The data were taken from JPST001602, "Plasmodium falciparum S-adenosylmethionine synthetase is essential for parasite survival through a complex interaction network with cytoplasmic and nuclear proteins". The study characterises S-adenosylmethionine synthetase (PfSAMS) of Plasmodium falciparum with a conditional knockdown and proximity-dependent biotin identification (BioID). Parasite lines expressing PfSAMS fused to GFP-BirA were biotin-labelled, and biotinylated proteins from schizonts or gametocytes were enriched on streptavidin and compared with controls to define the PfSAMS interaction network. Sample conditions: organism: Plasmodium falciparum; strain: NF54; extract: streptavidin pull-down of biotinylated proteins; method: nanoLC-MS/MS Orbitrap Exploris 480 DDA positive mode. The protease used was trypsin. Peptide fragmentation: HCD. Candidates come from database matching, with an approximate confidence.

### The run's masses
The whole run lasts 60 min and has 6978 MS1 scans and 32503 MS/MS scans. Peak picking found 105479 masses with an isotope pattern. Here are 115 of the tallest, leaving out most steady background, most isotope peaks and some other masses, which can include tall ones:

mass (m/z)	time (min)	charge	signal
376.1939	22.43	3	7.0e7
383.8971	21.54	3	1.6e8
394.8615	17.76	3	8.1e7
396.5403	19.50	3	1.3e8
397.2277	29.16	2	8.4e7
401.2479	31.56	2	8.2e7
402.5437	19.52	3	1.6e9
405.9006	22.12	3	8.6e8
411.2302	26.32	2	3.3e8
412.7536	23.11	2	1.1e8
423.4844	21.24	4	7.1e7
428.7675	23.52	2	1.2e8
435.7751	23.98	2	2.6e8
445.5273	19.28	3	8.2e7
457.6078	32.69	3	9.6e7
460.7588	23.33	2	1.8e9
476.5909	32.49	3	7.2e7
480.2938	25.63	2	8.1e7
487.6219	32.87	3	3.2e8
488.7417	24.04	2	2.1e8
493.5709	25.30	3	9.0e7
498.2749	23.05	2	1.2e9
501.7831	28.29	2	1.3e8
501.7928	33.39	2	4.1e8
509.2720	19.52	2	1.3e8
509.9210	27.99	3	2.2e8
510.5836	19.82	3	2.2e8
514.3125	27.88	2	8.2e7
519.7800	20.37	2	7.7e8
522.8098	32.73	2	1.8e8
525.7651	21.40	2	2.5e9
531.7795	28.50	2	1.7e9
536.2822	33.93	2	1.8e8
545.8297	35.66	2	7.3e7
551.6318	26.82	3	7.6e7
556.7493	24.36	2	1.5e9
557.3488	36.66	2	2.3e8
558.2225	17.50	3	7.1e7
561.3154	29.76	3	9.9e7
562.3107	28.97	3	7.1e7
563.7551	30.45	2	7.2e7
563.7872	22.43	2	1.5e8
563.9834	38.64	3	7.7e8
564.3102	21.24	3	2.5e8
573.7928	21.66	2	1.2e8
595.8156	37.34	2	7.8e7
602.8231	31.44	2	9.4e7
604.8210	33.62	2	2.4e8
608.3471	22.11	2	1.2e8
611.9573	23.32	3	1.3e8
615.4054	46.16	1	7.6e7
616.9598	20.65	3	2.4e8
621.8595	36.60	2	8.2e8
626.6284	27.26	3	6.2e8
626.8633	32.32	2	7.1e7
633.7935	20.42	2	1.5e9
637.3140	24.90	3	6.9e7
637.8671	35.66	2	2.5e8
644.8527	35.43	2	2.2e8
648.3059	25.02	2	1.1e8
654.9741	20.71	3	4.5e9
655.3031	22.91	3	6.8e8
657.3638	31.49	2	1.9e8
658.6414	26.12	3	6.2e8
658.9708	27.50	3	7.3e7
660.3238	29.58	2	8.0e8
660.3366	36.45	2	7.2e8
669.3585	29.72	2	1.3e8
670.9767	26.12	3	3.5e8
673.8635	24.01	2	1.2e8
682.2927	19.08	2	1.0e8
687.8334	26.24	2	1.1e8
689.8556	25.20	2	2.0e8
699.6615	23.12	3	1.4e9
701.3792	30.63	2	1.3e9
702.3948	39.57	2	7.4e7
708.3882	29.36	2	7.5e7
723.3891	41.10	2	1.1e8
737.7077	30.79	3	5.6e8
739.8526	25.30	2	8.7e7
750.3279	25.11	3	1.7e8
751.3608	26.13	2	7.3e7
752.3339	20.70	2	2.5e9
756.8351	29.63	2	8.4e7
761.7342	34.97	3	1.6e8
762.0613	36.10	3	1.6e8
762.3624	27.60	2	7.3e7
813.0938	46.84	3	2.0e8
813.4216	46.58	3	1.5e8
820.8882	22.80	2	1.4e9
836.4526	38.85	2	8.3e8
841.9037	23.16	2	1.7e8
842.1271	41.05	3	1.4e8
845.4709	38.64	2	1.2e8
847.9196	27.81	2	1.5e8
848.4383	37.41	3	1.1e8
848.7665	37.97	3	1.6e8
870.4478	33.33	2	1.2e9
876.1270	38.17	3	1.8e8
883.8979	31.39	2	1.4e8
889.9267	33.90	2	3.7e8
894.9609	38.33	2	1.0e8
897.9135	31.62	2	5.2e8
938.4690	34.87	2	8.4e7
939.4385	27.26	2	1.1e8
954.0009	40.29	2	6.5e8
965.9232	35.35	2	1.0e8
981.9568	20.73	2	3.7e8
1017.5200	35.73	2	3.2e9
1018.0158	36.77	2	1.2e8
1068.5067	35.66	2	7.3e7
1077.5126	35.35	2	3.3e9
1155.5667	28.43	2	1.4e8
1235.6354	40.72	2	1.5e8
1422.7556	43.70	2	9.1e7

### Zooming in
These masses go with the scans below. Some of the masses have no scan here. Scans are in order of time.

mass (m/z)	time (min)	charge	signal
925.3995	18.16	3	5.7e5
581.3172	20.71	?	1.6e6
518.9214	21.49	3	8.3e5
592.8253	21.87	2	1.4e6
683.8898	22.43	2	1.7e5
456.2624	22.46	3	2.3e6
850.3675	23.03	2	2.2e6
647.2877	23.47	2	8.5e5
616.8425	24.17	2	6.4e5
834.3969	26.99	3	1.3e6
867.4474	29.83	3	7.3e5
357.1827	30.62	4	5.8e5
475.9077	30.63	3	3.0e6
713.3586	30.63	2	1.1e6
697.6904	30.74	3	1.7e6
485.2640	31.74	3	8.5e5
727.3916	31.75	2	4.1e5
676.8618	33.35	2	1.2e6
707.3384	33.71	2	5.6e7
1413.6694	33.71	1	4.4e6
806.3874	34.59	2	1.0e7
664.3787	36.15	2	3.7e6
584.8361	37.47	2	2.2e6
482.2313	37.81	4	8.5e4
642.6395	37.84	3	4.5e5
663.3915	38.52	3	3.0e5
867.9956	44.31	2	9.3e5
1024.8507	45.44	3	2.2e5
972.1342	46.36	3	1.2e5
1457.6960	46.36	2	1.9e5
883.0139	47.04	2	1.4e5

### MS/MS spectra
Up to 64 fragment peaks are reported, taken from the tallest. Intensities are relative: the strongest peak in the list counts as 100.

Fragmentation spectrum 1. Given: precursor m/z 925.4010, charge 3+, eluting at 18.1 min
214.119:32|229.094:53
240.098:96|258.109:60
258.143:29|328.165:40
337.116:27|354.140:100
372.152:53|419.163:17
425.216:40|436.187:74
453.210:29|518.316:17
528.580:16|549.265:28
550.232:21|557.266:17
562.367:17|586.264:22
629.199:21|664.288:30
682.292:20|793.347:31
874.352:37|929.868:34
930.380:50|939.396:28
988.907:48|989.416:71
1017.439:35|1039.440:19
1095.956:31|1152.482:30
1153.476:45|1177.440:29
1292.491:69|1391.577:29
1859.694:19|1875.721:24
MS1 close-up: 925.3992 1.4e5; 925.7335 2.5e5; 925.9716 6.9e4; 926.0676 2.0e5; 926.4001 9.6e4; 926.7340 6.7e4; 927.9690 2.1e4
Top candidate: EQNVNNVTQNNQVDC[+57.0215]SHEDIC[+57.0215]EK 0.99
Peak identities: 214.119 (internal NV), 229.094 (internal NN), 240.098 (b(2)-H2O), 258.109 (b(2)), 258.143 (y(2)-H2O), 328.165 (internal NVN), 354.140 (b(3)-H2O), 372.152 (b(3)), 419.163 (y(3)-NH3), 436.187 (y(3)), 453.210 (b(4)-H2O), 549.265 (y(4)), 664.288 (y(5)), 682.292 (b(6)-NH3), 793.347 (y(6)), 874.352 (y(14)++), 929.868 (y(15)-NH3++), 930.380 (y(7)), 988.907 (y(16)++), 989.416 (y(16)++ isotope), 1017.439 (y(8)), 1152.482 (y(19)++), 1177.440 (y(9)), 1292.491 (y(10)), 1391.577 (y(11))

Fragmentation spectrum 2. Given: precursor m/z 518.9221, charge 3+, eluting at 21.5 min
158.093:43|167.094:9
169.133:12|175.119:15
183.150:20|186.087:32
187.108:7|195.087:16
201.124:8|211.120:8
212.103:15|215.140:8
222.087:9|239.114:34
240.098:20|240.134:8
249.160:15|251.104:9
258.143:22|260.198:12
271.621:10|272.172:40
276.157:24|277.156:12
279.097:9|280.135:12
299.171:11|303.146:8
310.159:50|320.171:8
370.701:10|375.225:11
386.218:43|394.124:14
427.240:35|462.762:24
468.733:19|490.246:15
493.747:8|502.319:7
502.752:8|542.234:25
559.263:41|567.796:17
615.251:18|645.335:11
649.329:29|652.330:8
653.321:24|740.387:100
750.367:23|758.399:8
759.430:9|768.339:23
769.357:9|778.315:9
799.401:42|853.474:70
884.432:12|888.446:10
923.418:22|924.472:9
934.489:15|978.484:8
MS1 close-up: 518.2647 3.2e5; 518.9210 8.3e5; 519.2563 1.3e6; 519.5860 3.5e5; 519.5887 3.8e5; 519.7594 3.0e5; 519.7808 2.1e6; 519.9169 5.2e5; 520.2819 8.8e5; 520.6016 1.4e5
Top candidate: EQYRPIDYDVEK 0.99
Peak identities: 240.098 (b(2)-H2O), 258.143 (y(2)-H2O), 276.157 (y(2)), 280.135 (b(4)-H2O++), 375.225 (y(3)), 394.124 (internal DYD), 559.263 (b(4)-H2O), 567.796 (y(9)++), 649.329 (y(10)++), 653.321 (y(5)), 768.339 (y(6)), 884.432 (b(7)-H2O), 978.484 (y(8))
Looks chimeric with: THFNDYLK, 2+, precursor 519.26. Ions: 239.114 (b(2)), 260.198 (y(2)), 615.251 (b(5)), 652.330 (y(5)), 778.315 (b(6)), 799.401 (y(6))

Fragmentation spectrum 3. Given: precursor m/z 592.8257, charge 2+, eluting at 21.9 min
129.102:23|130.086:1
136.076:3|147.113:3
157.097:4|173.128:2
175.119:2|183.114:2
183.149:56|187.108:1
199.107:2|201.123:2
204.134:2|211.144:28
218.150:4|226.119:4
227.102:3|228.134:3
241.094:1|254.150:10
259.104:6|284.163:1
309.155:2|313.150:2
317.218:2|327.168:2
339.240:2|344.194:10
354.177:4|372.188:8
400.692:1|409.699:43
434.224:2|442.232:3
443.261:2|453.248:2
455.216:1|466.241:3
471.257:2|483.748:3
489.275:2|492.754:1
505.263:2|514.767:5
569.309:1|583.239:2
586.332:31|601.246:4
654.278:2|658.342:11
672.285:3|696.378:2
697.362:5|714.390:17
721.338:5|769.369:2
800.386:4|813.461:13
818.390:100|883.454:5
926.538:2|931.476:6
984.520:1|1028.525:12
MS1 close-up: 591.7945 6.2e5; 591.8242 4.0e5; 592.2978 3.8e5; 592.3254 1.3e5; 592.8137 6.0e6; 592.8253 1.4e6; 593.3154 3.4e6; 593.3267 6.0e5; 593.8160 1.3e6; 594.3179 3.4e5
Top candidate: SGGGLVQPGGSLR 0.99
Peak identities: 175.119 (y(1)), 241.094 (b(4)-H2O), 259.104 (b(4)), 344.194 (a(5)), 354.177 (b(5)-H2O), 372.188 (b(5)), 443.261 (a(6)), 453.248 (b(6)-H2O), 471.257 (b(6)), 489.275 (y(5)), 569.309 (y(6)-NH3), 586.332 (y(6)), 697.362 (y(7)-NH3), 714.390 (y(7)), 813.461 (y(8)), 926.538 (y(9))

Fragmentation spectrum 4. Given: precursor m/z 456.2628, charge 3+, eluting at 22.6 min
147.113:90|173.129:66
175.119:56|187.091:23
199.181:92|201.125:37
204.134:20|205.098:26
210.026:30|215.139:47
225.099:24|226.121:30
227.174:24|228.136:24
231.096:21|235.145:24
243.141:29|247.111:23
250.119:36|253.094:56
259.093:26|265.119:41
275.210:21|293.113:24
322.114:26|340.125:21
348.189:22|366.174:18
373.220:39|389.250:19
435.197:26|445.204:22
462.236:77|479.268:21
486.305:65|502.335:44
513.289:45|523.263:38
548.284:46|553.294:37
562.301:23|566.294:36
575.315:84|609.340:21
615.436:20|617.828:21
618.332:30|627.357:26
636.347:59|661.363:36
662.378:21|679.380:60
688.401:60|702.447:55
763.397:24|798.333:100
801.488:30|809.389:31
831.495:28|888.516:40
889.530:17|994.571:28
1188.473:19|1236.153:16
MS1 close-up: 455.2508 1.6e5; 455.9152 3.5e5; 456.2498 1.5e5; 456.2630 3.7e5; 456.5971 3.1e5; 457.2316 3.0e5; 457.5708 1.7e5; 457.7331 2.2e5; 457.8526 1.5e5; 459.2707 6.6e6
Top candidate: IIDHSIIINNSK 0.99
Peak identities: 147.113 (y(1)), 199.181 (a(2)), 227.174 (b(2)), 322.114 (internal DHS-H2O), 340.125 (internal DHS), 348.189 (y(3)), 445.204 (y(4)-NH3), 462.236 (y(4)), 479.268 (b(4)), 513.289 (y(9)++), 548.284 (b(5)-H2O), 562.301 (y(10)-NH3++), 566.294 (b(5)), 575.315 (y(5)), 618.332 (y(11)-H2O++), 627.357 (y(11)++), 661.363 (b(6)-H2O), 679.380 (b(6)), 688.401 (y(6)), 801.488 (y(7)), 888.516 (y(8))

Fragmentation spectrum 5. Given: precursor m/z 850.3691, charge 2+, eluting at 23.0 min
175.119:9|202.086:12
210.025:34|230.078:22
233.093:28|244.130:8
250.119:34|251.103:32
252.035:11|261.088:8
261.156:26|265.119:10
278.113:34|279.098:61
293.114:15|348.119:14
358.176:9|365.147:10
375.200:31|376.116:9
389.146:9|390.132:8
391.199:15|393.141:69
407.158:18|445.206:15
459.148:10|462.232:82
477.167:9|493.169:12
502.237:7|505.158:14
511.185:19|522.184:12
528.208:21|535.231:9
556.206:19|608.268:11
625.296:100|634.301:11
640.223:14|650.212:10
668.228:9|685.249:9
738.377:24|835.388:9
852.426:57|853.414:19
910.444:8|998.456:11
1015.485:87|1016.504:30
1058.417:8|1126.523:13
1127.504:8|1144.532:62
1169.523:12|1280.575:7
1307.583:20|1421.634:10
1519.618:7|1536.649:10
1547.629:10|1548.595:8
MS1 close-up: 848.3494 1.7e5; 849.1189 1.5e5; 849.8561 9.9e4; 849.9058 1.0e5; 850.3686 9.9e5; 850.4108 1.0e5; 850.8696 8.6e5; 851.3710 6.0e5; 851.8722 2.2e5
Top candidate: YDNYEYNIYSNNK 0.99
Peak identities: 230.078 (internal DN), 244.130 (y(2)-NH3), 250.119 (internal NY-CO), 251.103 (a(2)), 261.088 (b(2)-H2O), 261.156 (y(2)), 265.119 (internal YE-CO), 278.113 (internal NY), 279.098 (b(2)), 293.114 (internal YE), 358.176 (y(3)-NH3), 365.147 (a(3)), 375.200 (y(3)), 376.116 (b(3)-NH3), 389.146 (internal NYE-H2O), 391.199 (internal YNI), 393.141 (b(3)), 407.158 (internal NYE), 445.206 (y(4)-NH3), 462.232 (y(4)), 522.184 (internal DNYE), 528.208 (a(4)), 556.206 (b(4)), 608.268 (y(5)-NH3), 625.296 (y(5)), 668.228 (b(5)-NH3), 685.249 (b(5)), 738.377 (y(6)), 835.388 (y(7)-NH3), 852.426 (y(7)), 998.456 (y(8)-NH3), 1015.485 (y(8)), 1058.417 (b(8)-NH3), 1126.523 (y(9)-H2O), 1127.504 (y(9)-NH3), 1144.532 (y(9)), 1307.583 (y(10)), 1421.634 (y(11)), 1536.649 (y(12))

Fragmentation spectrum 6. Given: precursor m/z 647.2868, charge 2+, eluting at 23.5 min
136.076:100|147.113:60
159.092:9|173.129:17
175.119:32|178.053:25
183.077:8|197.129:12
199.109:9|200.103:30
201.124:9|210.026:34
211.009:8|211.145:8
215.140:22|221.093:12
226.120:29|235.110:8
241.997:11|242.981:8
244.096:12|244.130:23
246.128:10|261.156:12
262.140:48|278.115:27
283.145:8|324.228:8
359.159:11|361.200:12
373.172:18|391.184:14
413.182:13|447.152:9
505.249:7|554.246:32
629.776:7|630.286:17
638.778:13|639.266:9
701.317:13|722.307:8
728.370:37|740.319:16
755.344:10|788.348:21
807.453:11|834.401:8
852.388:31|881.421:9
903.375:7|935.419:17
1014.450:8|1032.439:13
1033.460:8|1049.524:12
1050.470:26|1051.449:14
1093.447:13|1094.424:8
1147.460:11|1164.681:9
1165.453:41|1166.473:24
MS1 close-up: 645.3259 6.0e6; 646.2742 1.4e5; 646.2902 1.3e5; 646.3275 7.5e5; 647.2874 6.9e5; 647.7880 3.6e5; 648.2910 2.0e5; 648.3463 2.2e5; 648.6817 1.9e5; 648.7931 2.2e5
Top candidate: KDDFSFYEDK 0.99
Peak identities: 136.076 (Imm-Y), 147.113 (y(1)), 226.120 (b(2)-H2O), 235.110 (internal FS), 244.130 (b(2)), 262.140 (y(2)), 359.159 (b(3)), 373.172 (y(3)-H2O), 391.184 (y(3)), 554.246 (y(4)), 638.778 (p-NH3++), 701.317 (y(5)), 740.319 (b(6)), 788.348 (y(6)), 935.419 (y(7)), 1032.439 (b(8)), 1147.460 (b(9))

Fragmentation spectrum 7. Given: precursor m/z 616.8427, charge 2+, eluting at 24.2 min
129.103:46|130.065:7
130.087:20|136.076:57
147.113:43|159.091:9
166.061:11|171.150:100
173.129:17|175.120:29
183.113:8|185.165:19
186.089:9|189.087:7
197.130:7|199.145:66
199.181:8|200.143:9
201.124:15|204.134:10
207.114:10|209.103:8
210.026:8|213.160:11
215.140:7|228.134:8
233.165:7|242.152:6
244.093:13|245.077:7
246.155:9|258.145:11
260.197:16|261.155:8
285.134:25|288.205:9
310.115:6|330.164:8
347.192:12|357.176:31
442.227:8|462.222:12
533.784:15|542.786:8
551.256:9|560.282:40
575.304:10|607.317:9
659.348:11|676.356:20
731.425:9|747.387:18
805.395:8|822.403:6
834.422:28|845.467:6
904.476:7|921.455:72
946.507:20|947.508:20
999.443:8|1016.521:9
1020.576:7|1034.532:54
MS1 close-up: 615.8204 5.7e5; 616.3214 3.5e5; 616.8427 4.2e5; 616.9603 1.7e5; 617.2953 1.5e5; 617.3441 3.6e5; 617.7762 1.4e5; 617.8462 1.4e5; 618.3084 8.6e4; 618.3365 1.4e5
Top candidate: VVISSATLDAEK 0.99
Peak identities: 129.103 (y(1)-H2O), 130.087 (y(1)-NH3), 147.113 (y(1)), 171.150 (a(2)), 173.129 (internal IS-CO), 183.113 (internal IS-H2O), 185.165 (internal VI-CO), 197.130 (internal TL-H2O), 199.145 (b(2)), 201.124 (internal IS), 213.160 (internal VI), 215.140 (internal TL), 258.145 (y(2)-H2O), 330.164 (y(3)-NH3), 347.192 (y(3)), 462.222 (y(4)), 575.304 (y(5)), 676.356 (y(6)), 747.387 (y(7)), 834.422 (y(8)), 921.455 (y(9)), 1016.521 (y(10)-H2O), 1034.532 (y(10))

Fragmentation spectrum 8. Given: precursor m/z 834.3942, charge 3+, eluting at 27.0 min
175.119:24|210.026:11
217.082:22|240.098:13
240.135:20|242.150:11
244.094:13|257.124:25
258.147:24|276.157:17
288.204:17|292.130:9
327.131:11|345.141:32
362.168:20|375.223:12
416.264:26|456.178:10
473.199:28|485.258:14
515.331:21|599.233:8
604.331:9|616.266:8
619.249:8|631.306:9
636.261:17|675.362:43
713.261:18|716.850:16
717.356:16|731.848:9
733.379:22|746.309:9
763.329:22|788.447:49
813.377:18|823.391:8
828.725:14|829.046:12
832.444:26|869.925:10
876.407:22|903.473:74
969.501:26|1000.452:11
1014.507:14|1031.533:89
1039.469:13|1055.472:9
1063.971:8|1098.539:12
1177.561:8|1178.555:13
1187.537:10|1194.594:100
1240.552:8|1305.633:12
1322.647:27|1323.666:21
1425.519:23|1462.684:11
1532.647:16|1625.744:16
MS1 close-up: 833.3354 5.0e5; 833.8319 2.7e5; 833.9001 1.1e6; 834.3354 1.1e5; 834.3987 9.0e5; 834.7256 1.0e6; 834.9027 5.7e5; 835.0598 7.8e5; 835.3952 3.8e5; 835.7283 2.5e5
Top candidate: KEDENFIYSNYEHVETQVEK 0.90
Peak identities: 240.135 (b(2)-H2O), 258.147 (b(2)), 276.157 (y(2)), 375.223 (y(3)), 485.258 (y(8)++), 599.233 (b(5)-NH3), 604.331 (y(5)), 616.266 (b(5)), 631.306 (y(10)++), 731.848 (y(12)++), 733.379 (y(6)), 746.309 (b(6)-NH3), 763.329 (b(6)), 813.377 (y(13)++), 828.725 (p-NH3+++), 832.444 (y(7)), 869.925 (y(14)++), 876.407 (b(7)), 969.501 (y(8)), 1039.469 (b(8)), 1055.472 (b(17)-NH3++), 1063.971 (b(17)++), 1098.539 (y(9)), 1240.552 (b(10)), 1462.684 (y(12)), 1532.647 (b(12)), 1625.744 (y(13))
Looks chimeric with: TDQQYQDLC[+57.0215]VQLR, 2+, precursor 833.90. Ions: 175.119 (y(1)), 217.082 (b(2)), 288.204 (y(2)), 345.141 (b(3)), 416.264 (y(3)), 473.199 (b(4)), 515.331 (y(4)), 636.261 (b(5)), 675.362 (y(5)), 788.447 (y(6)), 903.473 (y(7)), 1031.533 (y(8)), 1194.594 (y(9)), 1322.647 (y(10))

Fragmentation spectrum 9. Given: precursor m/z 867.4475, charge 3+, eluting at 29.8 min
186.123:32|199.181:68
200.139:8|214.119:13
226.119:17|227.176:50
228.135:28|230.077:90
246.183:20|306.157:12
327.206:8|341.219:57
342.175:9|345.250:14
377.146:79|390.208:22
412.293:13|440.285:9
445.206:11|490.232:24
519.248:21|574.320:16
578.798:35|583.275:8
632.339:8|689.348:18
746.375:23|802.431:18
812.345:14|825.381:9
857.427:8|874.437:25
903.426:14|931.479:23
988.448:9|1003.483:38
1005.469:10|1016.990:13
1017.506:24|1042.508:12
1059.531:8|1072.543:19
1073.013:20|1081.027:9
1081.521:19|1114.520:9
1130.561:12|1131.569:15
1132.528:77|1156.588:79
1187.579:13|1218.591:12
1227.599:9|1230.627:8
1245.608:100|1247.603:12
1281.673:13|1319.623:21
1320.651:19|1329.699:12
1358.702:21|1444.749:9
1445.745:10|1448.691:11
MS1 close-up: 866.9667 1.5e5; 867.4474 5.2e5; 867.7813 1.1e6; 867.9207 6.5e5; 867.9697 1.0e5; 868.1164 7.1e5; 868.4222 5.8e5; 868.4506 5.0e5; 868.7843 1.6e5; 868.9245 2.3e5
Top candidate: LLNVQNINDKEYPQELDNDVVK 0.99
Peak identities: 199.181 (a(2)), 227.176 (b(2)), 246.183 (y(2)), 327.206 (internal LNV), 341.219 (b(3)), 342.175 (internal NVQ), 345.250 (y(3)), 412.293 (a(4)), 440.285 (b(4)), 574.320 (y(5)), 578.798 (y(10)++), 583.275 (internal PQELD), 632.339 (b(11)-H2O++), 689.348 (y(6)), 802.431 (y(7)), 903.426 (y(15)++), 931.479 (y(8)), 1016.990 (y(17)++), 1042.508 (y(9)-NH3), 1059.531 (y(9)), 1081.027 (y(18)++), 1081.521 (y(18)++ isotope), 1130.561 (y(19)++), 1156.588 (y(10)), 1187.579 (y(20)++), 1218.591 (b(21)-H2O++), 1227.599 (b(21)++), 1281.673 (b(11)), 1444.749 (b(12)), 1445.745 (b(12) isotope), 1448.691 (y(12))

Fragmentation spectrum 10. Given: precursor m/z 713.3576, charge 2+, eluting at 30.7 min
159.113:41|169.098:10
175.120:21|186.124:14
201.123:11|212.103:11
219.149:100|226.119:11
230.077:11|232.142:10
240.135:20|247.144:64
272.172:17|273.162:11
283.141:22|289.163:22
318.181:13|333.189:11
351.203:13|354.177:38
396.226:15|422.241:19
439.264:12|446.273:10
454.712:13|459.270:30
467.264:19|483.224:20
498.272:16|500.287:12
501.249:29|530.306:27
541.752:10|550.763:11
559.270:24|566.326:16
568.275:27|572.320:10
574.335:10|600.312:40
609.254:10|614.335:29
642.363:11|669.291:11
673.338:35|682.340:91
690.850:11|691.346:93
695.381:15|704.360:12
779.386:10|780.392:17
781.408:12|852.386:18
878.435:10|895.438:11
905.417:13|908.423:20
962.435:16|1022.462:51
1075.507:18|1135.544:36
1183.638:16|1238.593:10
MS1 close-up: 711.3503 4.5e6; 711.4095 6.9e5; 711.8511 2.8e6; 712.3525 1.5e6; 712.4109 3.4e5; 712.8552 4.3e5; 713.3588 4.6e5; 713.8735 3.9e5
Top candidate: FVLGGPAADAGLTGR with an aluminium ion in place of three protons (+23.958 Da); the site is not settled 0.90
Peak identities: 175.120 (y(1)), 212.103 (internal GGP), 219.149 (a(2)), 226.119 (internal GPA), 232.142 (y(2)), 240.135 (internal PAA), 247.144 (b(2)), 283.141 (internal GGPA), 333.189 (y(3)), 446.273 (y(4)), 574.335 (y(6)), 642.363 (b(7)), 704.360 (p-H2O++), 852.386 (b(9)), 905.417 (b(10)-H2O), 962.435 (b(11)-H2O)

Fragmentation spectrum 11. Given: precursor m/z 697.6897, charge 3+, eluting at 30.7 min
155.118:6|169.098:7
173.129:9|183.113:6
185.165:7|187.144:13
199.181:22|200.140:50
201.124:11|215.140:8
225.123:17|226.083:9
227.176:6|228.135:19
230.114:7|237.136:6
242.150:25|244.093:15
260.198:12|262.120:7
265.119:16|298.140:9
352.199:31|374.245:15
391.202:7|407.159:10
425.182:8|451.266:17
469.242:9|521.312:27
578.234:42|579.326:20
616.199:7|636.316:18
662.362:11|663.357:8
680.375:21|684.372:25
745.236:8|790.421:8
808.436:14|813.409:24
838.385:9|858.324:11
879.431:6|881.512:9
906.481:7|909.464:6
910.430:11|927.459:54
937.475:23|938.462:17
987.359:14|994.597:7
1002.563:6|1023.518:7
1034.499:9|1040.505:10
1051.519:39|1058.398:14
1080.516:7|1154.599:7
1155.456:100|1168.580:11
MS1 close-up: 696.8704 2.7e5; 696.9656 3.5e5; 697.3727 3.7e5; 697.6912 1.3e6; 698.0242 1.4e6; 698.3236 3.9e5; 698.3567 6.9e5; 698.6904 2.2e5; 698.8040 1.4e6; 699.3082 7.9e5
Top candidate: TIHVQTQENINEYFNIK 0.99
Peak identities: 187.144 (a(2)), 200.140 (internal VQ-CO), 215.140 (b(2)), 226.083 (internal EN-H2O), 228.135 (internal VQ), 230.114 (internal QT), 237.136 (internal HV), 244.093 (internal EN), 260.198 (y(2)), 262.120 (internal FN), 352.199 (b(3)), 374.245 (y(3)), 407.159 (internal NEY), 425.182 (internal YFN), 451.266 (b(4)), 469.242 (b(8)++), 521.312 (y(4)), 579.326 (b(5)), 662.362 (b(6)-H2O), 663.357 (b(6)-NH3), 680.375 (b(6)), 684.372 (y(5)), 790.421 (b(7)-H2O), 808.436 (b(7)), 813.409 (y(6)), 909.464 (y(7)-H2O), 910.430 (y(7)-NH3), 927.459 (y(7)), 937.475 (b(8)), 1023.518 (y(8)-NH3), 1034.499 (b(9)-NH3), 1051.519 (b(9)), 1154.599 (y(9))

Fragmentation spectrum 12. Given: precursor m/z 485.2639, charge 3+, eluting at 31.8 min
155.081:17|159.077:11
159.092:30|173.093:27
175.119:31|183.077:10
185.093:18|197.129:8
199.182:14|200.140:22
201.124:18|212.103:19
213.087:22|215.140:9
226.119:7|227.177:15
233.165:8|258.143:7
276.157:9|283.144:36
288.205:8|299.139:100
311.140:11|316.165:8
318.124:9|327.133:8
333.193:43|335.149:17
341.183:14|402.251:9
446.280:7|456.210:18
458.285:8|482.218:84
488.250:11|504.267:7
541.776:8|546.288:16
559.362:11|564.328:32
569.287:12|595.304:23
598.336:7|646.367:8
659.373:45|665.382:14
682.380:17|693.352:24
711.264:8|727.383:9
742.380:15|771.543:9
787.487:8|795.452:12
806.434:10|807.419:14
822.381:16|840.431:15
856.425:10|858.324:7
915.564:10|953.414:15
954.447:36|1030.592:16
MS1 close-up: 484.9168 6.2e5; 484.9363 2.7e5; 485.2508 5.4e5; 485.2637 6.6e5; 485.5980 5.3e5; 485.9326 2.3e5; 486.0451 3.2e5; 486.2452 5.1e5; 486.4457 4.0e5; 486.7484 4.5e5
Top candidate: YYPDKDILIWK 0.99
Peak identities: 159.092 (Imm-W), 299.139 (a(2)), 316.165 (y(2)-NH3), 327.133 (b(2)), 333.193 (y(2)), 341.183 (internal PDK), 446.280 (y(3)), 456.210 (internal PDKD), 458.285 (y(7)++), 559.362 (y(4)), 564.328 (y(9)++), 682.380 (internal PDKDIL), 915.564 (y(7)), 1030.592 (y(8))

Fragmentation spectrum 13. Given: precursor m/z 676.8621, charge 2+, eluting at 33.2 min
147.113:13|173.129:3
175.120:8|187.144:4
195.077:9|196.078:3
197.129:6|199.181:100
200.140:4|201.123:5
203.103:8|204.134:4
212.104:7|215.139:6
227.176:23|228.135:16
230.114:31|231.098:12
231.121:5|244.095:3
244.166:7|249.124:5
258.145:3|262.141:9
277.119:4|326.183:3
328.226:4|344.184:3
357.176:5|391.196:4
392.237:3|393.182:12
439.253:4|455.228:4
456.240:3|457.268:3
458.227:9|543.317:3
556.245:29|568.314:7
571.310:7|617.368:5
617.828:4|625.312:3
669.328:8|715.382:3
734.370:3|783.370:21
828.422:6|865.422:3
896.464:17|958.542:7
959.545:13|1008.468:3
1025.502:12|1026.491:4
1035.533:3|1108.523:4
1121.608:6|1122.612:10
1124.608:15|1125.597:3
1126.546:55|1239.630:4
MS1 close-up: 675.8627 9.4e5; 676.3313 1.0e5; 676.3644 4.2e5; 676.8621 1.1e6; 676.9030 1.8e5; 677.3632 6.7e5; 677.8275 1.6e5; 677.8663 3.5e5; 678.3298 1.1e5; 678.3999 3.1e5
Top candidate: LITEINIYMDK 0.99
Peak identities: 147.113 (y(1)), 187.144 (internal IT-CO), 197.129 (internal IT-H2O), 199.181 (a(2)), 200.140 (internal IN-CO), 203.103 (internal TE-CO), 215.139 (internal IT), 227.176 (b(2)), 228.135 (internal IN), 231.098 (internal TE), 262.141 (y(2)), 328.226 (b(3)), 344.184 (internal ITE), 357.176 (internal EIN), 391.196 (internal NIY), 393.182 (y(3)), 439.253 (b(4)-H2O), 457.268 (b(4)), 458.227 (internal TEIN), 556.245 (y(4)), 669.328 (y(5)), 783.370 (y(6)), 896.464 (y(7)), 1008.468 (y(8)-NH3), 1025.502 (y(8)), 1108.523 (y(9)-H2O), 1126.546 (y(9)), 1239.630 (y(10))

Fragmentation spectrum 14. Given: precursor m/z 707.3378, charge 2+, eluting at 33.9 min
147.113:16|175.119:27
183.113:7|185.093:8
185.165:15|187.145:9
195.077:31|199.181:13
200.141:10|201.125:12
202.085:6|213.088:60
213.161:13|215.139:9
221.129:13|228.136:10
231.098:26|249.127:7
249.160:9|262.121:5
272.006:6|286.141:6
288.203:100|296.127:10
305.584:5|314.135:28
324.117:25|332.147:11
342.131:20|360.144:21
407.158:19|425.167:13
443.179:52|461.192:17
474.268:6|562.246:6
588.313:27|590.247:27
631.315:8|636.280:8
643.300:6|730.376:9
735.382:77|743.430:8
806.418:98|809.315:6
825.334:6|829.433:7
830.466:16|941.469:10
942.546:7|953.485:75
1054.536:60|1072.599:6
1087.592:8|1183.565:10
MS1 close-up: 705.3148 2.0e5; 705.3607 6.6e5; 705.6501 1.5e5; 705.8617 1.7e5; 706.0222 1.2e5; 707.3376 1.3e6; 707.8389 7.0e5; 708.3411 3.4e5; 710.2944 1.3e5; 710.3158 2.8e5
Top candidate: [+42.0106]-STETFAFNADIR 0.99
Peak identities: 175.119 (y(1)), 213.088 (b(2)-H2O), 231.098 (b(2)), 262.121 (internal FN), 288.203 (y(2)), 332.147 (a(3)), 342.131 (b(3)-H2O), 360.144 (b(3)), 443.179 (b(4)-H2O), 461.192 (b(4)), 474.268 (y(4)), 588.313 (y(5)), 590.247 (b(5)-H2O), 735.382 (y(6)), 806.418 (y(7)), 953.485 (y(8)), 1054.536 (y(9)), 1183.565 (y(10))

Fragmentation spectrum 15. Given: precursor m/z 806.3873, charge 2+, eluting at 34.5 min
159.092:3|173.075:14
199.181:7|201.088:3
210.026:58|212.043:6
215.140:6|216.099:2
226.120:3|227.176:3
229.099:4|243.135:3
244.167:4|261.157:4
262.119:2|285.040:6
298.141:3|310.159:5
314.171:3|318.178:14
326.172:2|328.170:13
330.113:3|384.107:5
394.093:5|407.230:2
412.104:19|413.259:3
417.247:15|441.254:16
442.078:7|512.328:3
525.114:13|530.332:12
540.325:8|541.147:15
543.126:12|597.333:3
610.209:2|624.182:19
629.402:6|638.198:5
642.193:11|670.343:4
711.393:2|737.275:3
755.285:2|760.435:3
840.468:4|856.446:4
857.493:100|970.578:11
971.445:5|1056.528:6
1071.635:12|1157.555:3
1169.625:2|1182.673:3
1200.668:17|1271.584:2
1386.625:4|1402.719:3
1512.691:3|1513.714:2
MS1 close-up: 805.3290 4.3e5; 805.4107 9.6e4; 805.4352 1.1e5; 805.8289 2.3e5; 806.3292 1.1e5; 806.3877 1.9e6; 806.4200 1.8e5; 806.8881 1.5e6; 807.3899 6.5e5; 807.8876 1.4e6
Top candidate: no peptide assigned

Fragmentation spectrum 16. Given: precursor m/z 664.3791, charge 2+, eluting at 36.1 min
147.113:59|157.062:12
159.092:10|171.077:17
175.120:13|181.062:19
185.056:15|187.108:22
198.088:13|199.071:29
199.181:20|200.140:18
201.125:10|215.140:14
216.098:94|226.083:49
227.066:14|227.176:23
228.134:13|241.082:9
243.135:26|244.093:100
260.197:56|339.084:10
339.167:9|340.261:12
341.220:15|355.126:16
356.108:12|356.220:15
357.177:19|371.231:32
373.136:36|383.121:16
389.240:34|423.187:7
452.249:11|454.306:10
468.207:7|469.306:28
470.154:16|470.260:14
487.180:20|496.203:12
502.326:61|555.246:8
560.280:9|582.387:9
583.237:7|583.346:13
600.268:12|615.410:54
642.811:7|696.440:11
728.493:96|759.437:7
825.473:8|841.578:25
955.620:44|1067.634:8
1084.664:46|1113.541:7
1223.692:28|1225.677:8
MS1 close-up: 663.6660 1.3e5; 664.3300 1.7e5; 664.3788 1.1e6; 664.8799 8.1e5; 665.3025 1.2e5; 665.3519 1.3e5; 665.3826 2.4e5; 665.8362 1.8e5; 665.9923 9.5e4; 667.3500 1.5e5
Top candidate: NEENILILEIK 0.99
Peak identities: 147.113 (y(1)), 199.181 (internal IL-CO), 200.140 (internal NI-CO), 215.140 (internal LE-CO), 216.098 (a(2)), 226.083 (b(2)-H2O), 227.066 (b(2)-NH3), 227.176 (internal IL), 228.134 (internal NI), 243.135 (internal LE), 244.093 (b(2)), 260.197 (y(2)), 339.167 (internal ENI-H2O), 340.261 (internal ILI), 341.220 (internal NIL), 355.126 (b(3)-H2O), 356.108 (b(3)-NH3), 356.220 (internal ILE), 357.177 (internal ENI), 371.231 (y(3)-H2O), 373.136 (b(3)), 389.240 (y(3)), 454.306 (internal NILI), 469.306 (y(8)-H2O++), 470.154 (b(4)-NH3), 470.260 (internal ENIL), 487.180 (b(4)), 502.326 (y(4)), 583.237 (b(5)-NH3), 600.268 (b(5)), 615.410 (y(5)), 728.493 (y(6)), 841.578 (y(7)), 955.620 (y(8)), 1067.634 (y(9)-NH3), 1084.664 (y(9))

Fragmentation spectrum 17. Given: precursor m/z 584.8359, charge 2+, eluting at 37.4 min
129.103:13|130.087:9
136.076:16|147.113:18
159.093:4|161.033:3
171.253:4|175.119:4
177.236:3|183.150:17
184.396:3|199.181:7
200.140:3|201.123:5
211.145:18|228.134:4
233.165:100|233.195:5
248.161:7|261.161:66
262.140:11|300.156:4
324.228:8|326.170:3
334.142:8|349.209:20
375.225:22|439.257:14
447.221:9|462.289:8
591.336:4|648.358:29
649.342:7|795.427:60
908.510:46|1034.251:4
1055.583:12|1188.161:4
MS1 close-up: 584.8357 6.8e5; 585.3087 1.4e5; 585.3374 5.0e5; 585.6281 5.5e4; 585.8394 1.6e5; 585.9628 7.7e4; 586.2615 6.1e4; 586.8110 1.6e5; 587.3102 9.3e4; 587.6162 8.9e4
Top candidate: IFIFGEITTK 0.99
Peak identities: 129.103 (y(1)-H2O), 130.087 (y(1)-NH3), 147.113 (y(1)), 233.165 (a(2)), 248.161 (y(2)), 261.161 (b(2)), 300.156 (internal GEI), 334.142 (internal FGE), 349.209 (y(3)), 447.221 (internal IFGE), 462.289 (y(4)), 591.336 (y(5)), 648.358 (y(6)), 795.427 (y(7)), 908.510 (y(8)), 1055.583 (y(9))

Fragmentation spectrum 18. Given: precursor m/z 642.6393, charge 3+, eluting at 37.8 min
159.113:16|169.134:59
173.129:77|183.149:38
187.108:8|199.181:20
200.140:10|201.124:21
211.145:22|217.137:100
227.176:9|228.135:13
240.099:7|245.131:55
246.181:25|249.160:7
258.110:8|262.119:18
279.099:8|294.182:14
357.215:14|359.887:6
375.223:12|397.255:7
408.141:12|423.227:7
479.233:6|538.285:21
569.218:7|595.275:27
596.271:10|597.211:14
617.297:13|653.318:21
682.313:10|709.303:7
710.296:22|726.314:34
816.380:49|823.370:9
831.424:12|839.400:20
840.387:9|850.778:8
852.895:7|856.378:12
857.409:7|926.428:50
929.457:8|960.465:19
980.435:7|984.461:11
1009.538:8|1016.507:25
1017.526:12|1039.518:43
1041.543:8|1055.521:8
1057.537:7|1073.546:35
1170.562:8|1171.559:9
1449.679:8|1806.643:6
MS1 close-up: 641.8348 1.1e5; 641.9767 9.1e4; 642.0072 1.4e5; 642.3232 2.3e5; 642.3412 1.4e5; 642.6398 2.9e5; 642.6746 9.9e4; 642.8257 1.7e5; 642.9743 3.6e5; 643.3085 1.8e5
Top candidate: VSEQELLSSIYDYEVK + an aluminium ion in place of three protons (+23.958 Da) (site open) 0.90
Peak identities: 159.113 (a(2)), 187.108 (b(2)), 246.181 (y(2)), 357.215 (y(3)-H2O), 375.223 (y(3)), 408.141 (internal DYE), 538.285 (y(4)), 569.218 (a(5)), 597.211 (b(5)), 653.318 (y(5)), 710.296 (b(6)), 816.380 (y(6)), 823.370 (b(7)), 929.457 (y(7)), 1016.507 (y(8))

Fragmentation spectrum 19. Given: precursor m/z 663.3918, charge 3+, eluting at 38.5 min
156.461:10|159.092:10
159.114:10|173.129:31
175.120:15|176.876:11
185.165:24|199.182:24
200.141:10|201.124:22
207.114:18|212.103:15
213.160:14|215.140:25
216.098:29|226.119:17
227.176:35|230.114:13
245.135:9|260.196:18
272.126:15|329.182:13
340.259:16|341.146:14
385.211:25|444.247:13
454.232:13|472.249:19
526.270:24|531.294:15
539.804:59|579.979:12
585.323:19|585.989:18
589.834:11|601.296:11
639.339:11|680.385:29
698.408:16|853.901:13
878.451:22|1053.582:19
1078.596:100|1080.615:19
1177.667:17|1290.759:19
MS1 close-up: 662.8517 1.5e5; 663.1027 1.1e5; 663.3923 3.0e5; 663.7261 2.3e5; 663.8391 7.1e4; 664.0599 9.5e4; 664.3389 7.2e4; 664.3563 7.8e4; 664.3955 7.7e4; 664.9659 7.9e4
Top candidate: LSN[+0.9840]GVLIIVPQTLIHNQK 0.85 or something unlisted 0.15
Peak identities: 173.129 (a(2)), 185.165 (internal VL-CO), 199.182 (internal LI-CO), 201.124 (b(2)), 212.103 (internal QT-H2O), 213.160 (internal VL), 215.140 (internal TL), 226.119 (internal PQ), 227.176 (internal LI), 230.114 (internal QT), 272.126 (internal N[+0.9840]GV), 340.259 (internal LII), 385.211 (internal N[+0.9840]GVL), 444.247 (a(5)), 454.232 (b(5)-H2O), 472.249 (b(5)), 526.270 (y(4)), 531.294 (y(9)-NH3++), 539.804 (y(9)++), 585.323 (b(6)), 680.385 (b(7)-H2O), 698.408 (b(7)), 1078.596 (y(9)), 1177.667 (y(10)), 1290.759 (y(11))

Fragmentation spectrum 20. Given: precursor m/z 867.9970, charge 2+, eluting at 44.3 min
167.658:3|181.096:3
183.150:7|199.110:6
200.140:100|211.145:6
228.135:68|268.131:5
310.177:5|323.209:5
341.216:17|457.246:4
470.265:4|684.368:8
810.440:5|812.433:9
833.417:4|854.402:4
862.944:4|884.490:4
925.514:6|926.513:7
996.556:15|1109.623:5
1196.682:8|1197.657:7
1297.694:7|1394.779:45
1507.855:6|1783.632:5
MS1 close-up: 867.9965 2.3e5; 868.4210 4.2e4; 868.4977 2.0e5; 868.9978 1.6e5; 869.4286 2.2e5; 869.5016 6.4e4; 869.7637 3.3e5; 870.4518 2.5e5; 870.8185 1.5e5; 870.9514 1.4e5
Top candidate: NILPTSLALQNLFYK 0.99
Peak identities: 181.096 (internal PT-H2O), 183.150 (internal LP-CO), 199.110 (internal PT), 200.140 (a(2)), 211.145 (internal LP), 228.135 (b(2)), 310.177 (y(2)), 323.209 (b(3)-H2O), 341.216 (b(3)), 457.246 (y(3)), 470.265 (internal PTSLA), 684.368 (y(5)), 812.433 (y(6)), 925.514 (y(7)), 926.513 (y(7) isotope), 996.556 (y(8)), 1109.623 (y(9)), 1196.682 (y(10)), 1394.779 (y(12)), 1507.855 (y(13))

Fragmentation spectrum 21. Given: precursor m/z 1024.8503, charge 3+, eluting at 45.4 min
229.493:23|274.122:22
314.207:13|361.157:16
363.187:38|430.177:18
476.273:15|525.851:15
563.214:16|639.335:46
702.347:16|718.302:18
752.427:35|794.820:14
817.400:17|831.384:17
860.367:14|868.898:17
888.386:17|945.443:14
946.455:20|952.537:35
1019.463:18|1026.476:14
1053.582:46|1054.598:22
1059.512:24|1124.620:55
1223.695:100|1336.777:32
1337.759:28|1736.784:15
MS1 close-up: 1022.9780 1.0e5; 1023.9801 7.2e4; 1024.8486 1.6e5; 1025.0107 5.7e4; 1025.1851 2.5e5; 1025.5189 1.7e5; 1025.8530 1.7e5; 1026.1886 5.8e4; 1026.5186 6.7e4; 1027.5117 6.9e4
Top candidate: IC[+57.0215]SSIDETLGDGSSSNLIVATSLIYLSEK 0.90
Peak identities: 274.122 (b(2)), 314.207 (internal SLI), 361.157 (b(3)), 363.187 (y(3)), 430.177 (b(4)-H2O), 476.273 (y(4)), 639.335 (y(5)), 752.427 (y(6)), 888.386 (b(8)-H2O), 952.537 (y(8)), 1019.463 (b(9)), 1053.582 (y(9)), 1124.620 (y(10)), 1223.695 (y(11)), 1336.777 (y(12)), 1736.784 (b(17))

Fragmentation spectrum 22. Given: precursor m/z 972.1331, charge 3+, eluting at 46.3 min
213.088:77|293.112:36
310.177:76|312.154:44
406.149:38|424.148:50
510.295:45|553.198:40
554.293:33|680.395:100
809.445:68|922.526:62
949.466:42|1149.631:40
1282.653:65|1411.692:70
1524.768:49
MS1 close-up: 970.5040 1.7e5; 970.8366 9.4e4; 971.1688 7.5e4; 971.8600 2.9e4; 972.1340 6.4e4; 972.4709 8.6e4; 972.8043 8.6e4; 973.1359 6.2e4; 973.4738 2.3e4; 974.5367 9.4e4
Top candidate: EYMEVEALNPDVIEDNMLEGLTVYK 0.90
Peak identities: 213.088 (internal PD), 293.112 (b(2)), 310.177 (y(2)), 312.154 (internal PDV), 406.149 (b(3)-H2O), 424.148 (b(3)), 510.295 (y(4)), 553.198 (b(4)), 680.395 (y(6)), 809.445 (y(7)), 922.526 (y(8)), 1282.653 (y(11)), 1411.692 (y(12)), 1524.768 (y(13))

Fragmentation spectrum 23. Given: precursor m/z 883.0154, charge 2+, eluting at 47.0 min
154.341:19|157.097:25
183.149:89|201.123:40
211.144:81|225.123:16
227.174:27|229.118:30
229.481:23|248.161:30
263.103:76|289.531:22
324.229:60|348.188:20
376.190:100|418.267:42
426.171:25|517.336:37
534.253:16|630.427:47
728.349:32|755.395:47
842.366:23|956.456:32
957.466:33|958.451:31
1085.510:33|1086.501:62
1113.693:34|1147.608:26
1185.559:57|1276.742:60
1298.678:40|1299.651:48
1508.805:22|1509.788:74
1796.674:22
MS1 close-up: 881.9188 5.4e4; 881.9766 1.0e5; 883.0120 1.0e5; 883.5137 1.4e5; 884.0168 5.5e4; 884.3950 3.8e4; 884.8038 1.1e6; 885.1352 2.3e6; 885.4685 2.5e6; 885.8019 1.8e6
Top candidate: FDLLYEQIILVGITK 0.99
Peak identities: 248.161 (y(2)), 263.103 (b(2)), 348.188 (a(3)), 376.190 (b(3)), 418.267 (y(4)), 517.336 (y(5)), 534.253 (internal LYEQ), 630.427 (y(6)), 1113.693 (y(10)), 1276.742 (y(11))

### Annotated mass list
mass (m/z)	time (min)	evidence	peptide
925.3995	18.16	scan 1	EQNVNNVTQNNQVDC[+57.0215]SHEDIC[+57.0215]EK
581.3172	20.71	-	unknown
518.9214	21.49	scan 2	EQYRPIDYDVEK
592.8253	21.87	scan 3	SGGGLVQPGGSLR
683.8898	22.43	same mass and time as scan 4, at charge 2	IIDHSIIINNSK
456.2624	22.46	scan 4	IIDHSIIINNSK
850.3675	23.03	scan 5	YDNYEYNIYSNNK
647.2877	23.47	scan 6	KDDFSFYEDK
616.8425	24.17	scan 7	VVISSATLDAEK
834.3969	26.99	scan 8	KEDENFIYSNYEHVETQVEK
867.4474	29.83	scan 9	LLNVQNINDKEYPQELDNDVVK
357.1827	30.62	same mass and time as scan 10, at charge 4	FVLGGPAADAGLTGR, carrying an aluminium ion in place of three protons (+23.958 Da) at an undetermined site
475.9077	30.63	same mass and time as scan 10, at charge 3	FVLGGPAADAGLTGR + an aluminium ion in place of three protons (+23.958 Da) (site open)
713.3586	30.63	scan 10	FVLGGPAADAGLTGR plus an aluminium ion in place of three protons (+23.958 Da), site not determined
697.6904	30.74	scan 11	TIHVQTQENINEYFNIK
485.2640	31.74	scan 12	YYPDKDILIWK
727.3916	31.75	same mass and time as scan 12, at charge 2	YYPDKDILIWK
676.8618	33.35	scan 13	LITEINIYMDK
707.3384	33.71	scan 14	[+42.0106]-STETFAFNADIR
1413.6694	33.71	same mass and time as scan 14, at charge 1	[+42.0106]-STETFAFNADIR
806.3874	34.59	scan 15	unknown
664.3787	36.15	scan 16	NEENILILEIK
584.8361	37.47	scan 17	IFIFGEITTK
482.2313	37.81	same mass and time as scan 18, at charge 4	VSEQELLSSIYDYEVK with an aluminium ion in place of three protons (+23.958 Da); the site is not settled
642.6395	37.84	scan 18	VSEQELLSSIYDYEVK with an aluminium ion in place of three protons (+23.958 Da) (unlocalised)
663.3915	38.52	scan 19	LSN[+0.9840]GVLIIVPQTLIHNQK
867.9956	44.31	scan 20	NILPTSLALQNLFYK
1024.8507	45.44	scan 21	IC[+57.0215]SSIDETLGDGSSSNLIVATSLIYLSEK
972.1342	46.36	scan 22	EYMEVEALNPDVIEDNMLEGLTVYK
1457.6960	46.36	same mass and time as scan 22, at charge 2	EYMEVEALNPDVIEDNMLEGLTVYK
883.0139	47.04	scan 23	FDLLYEQIILVGITK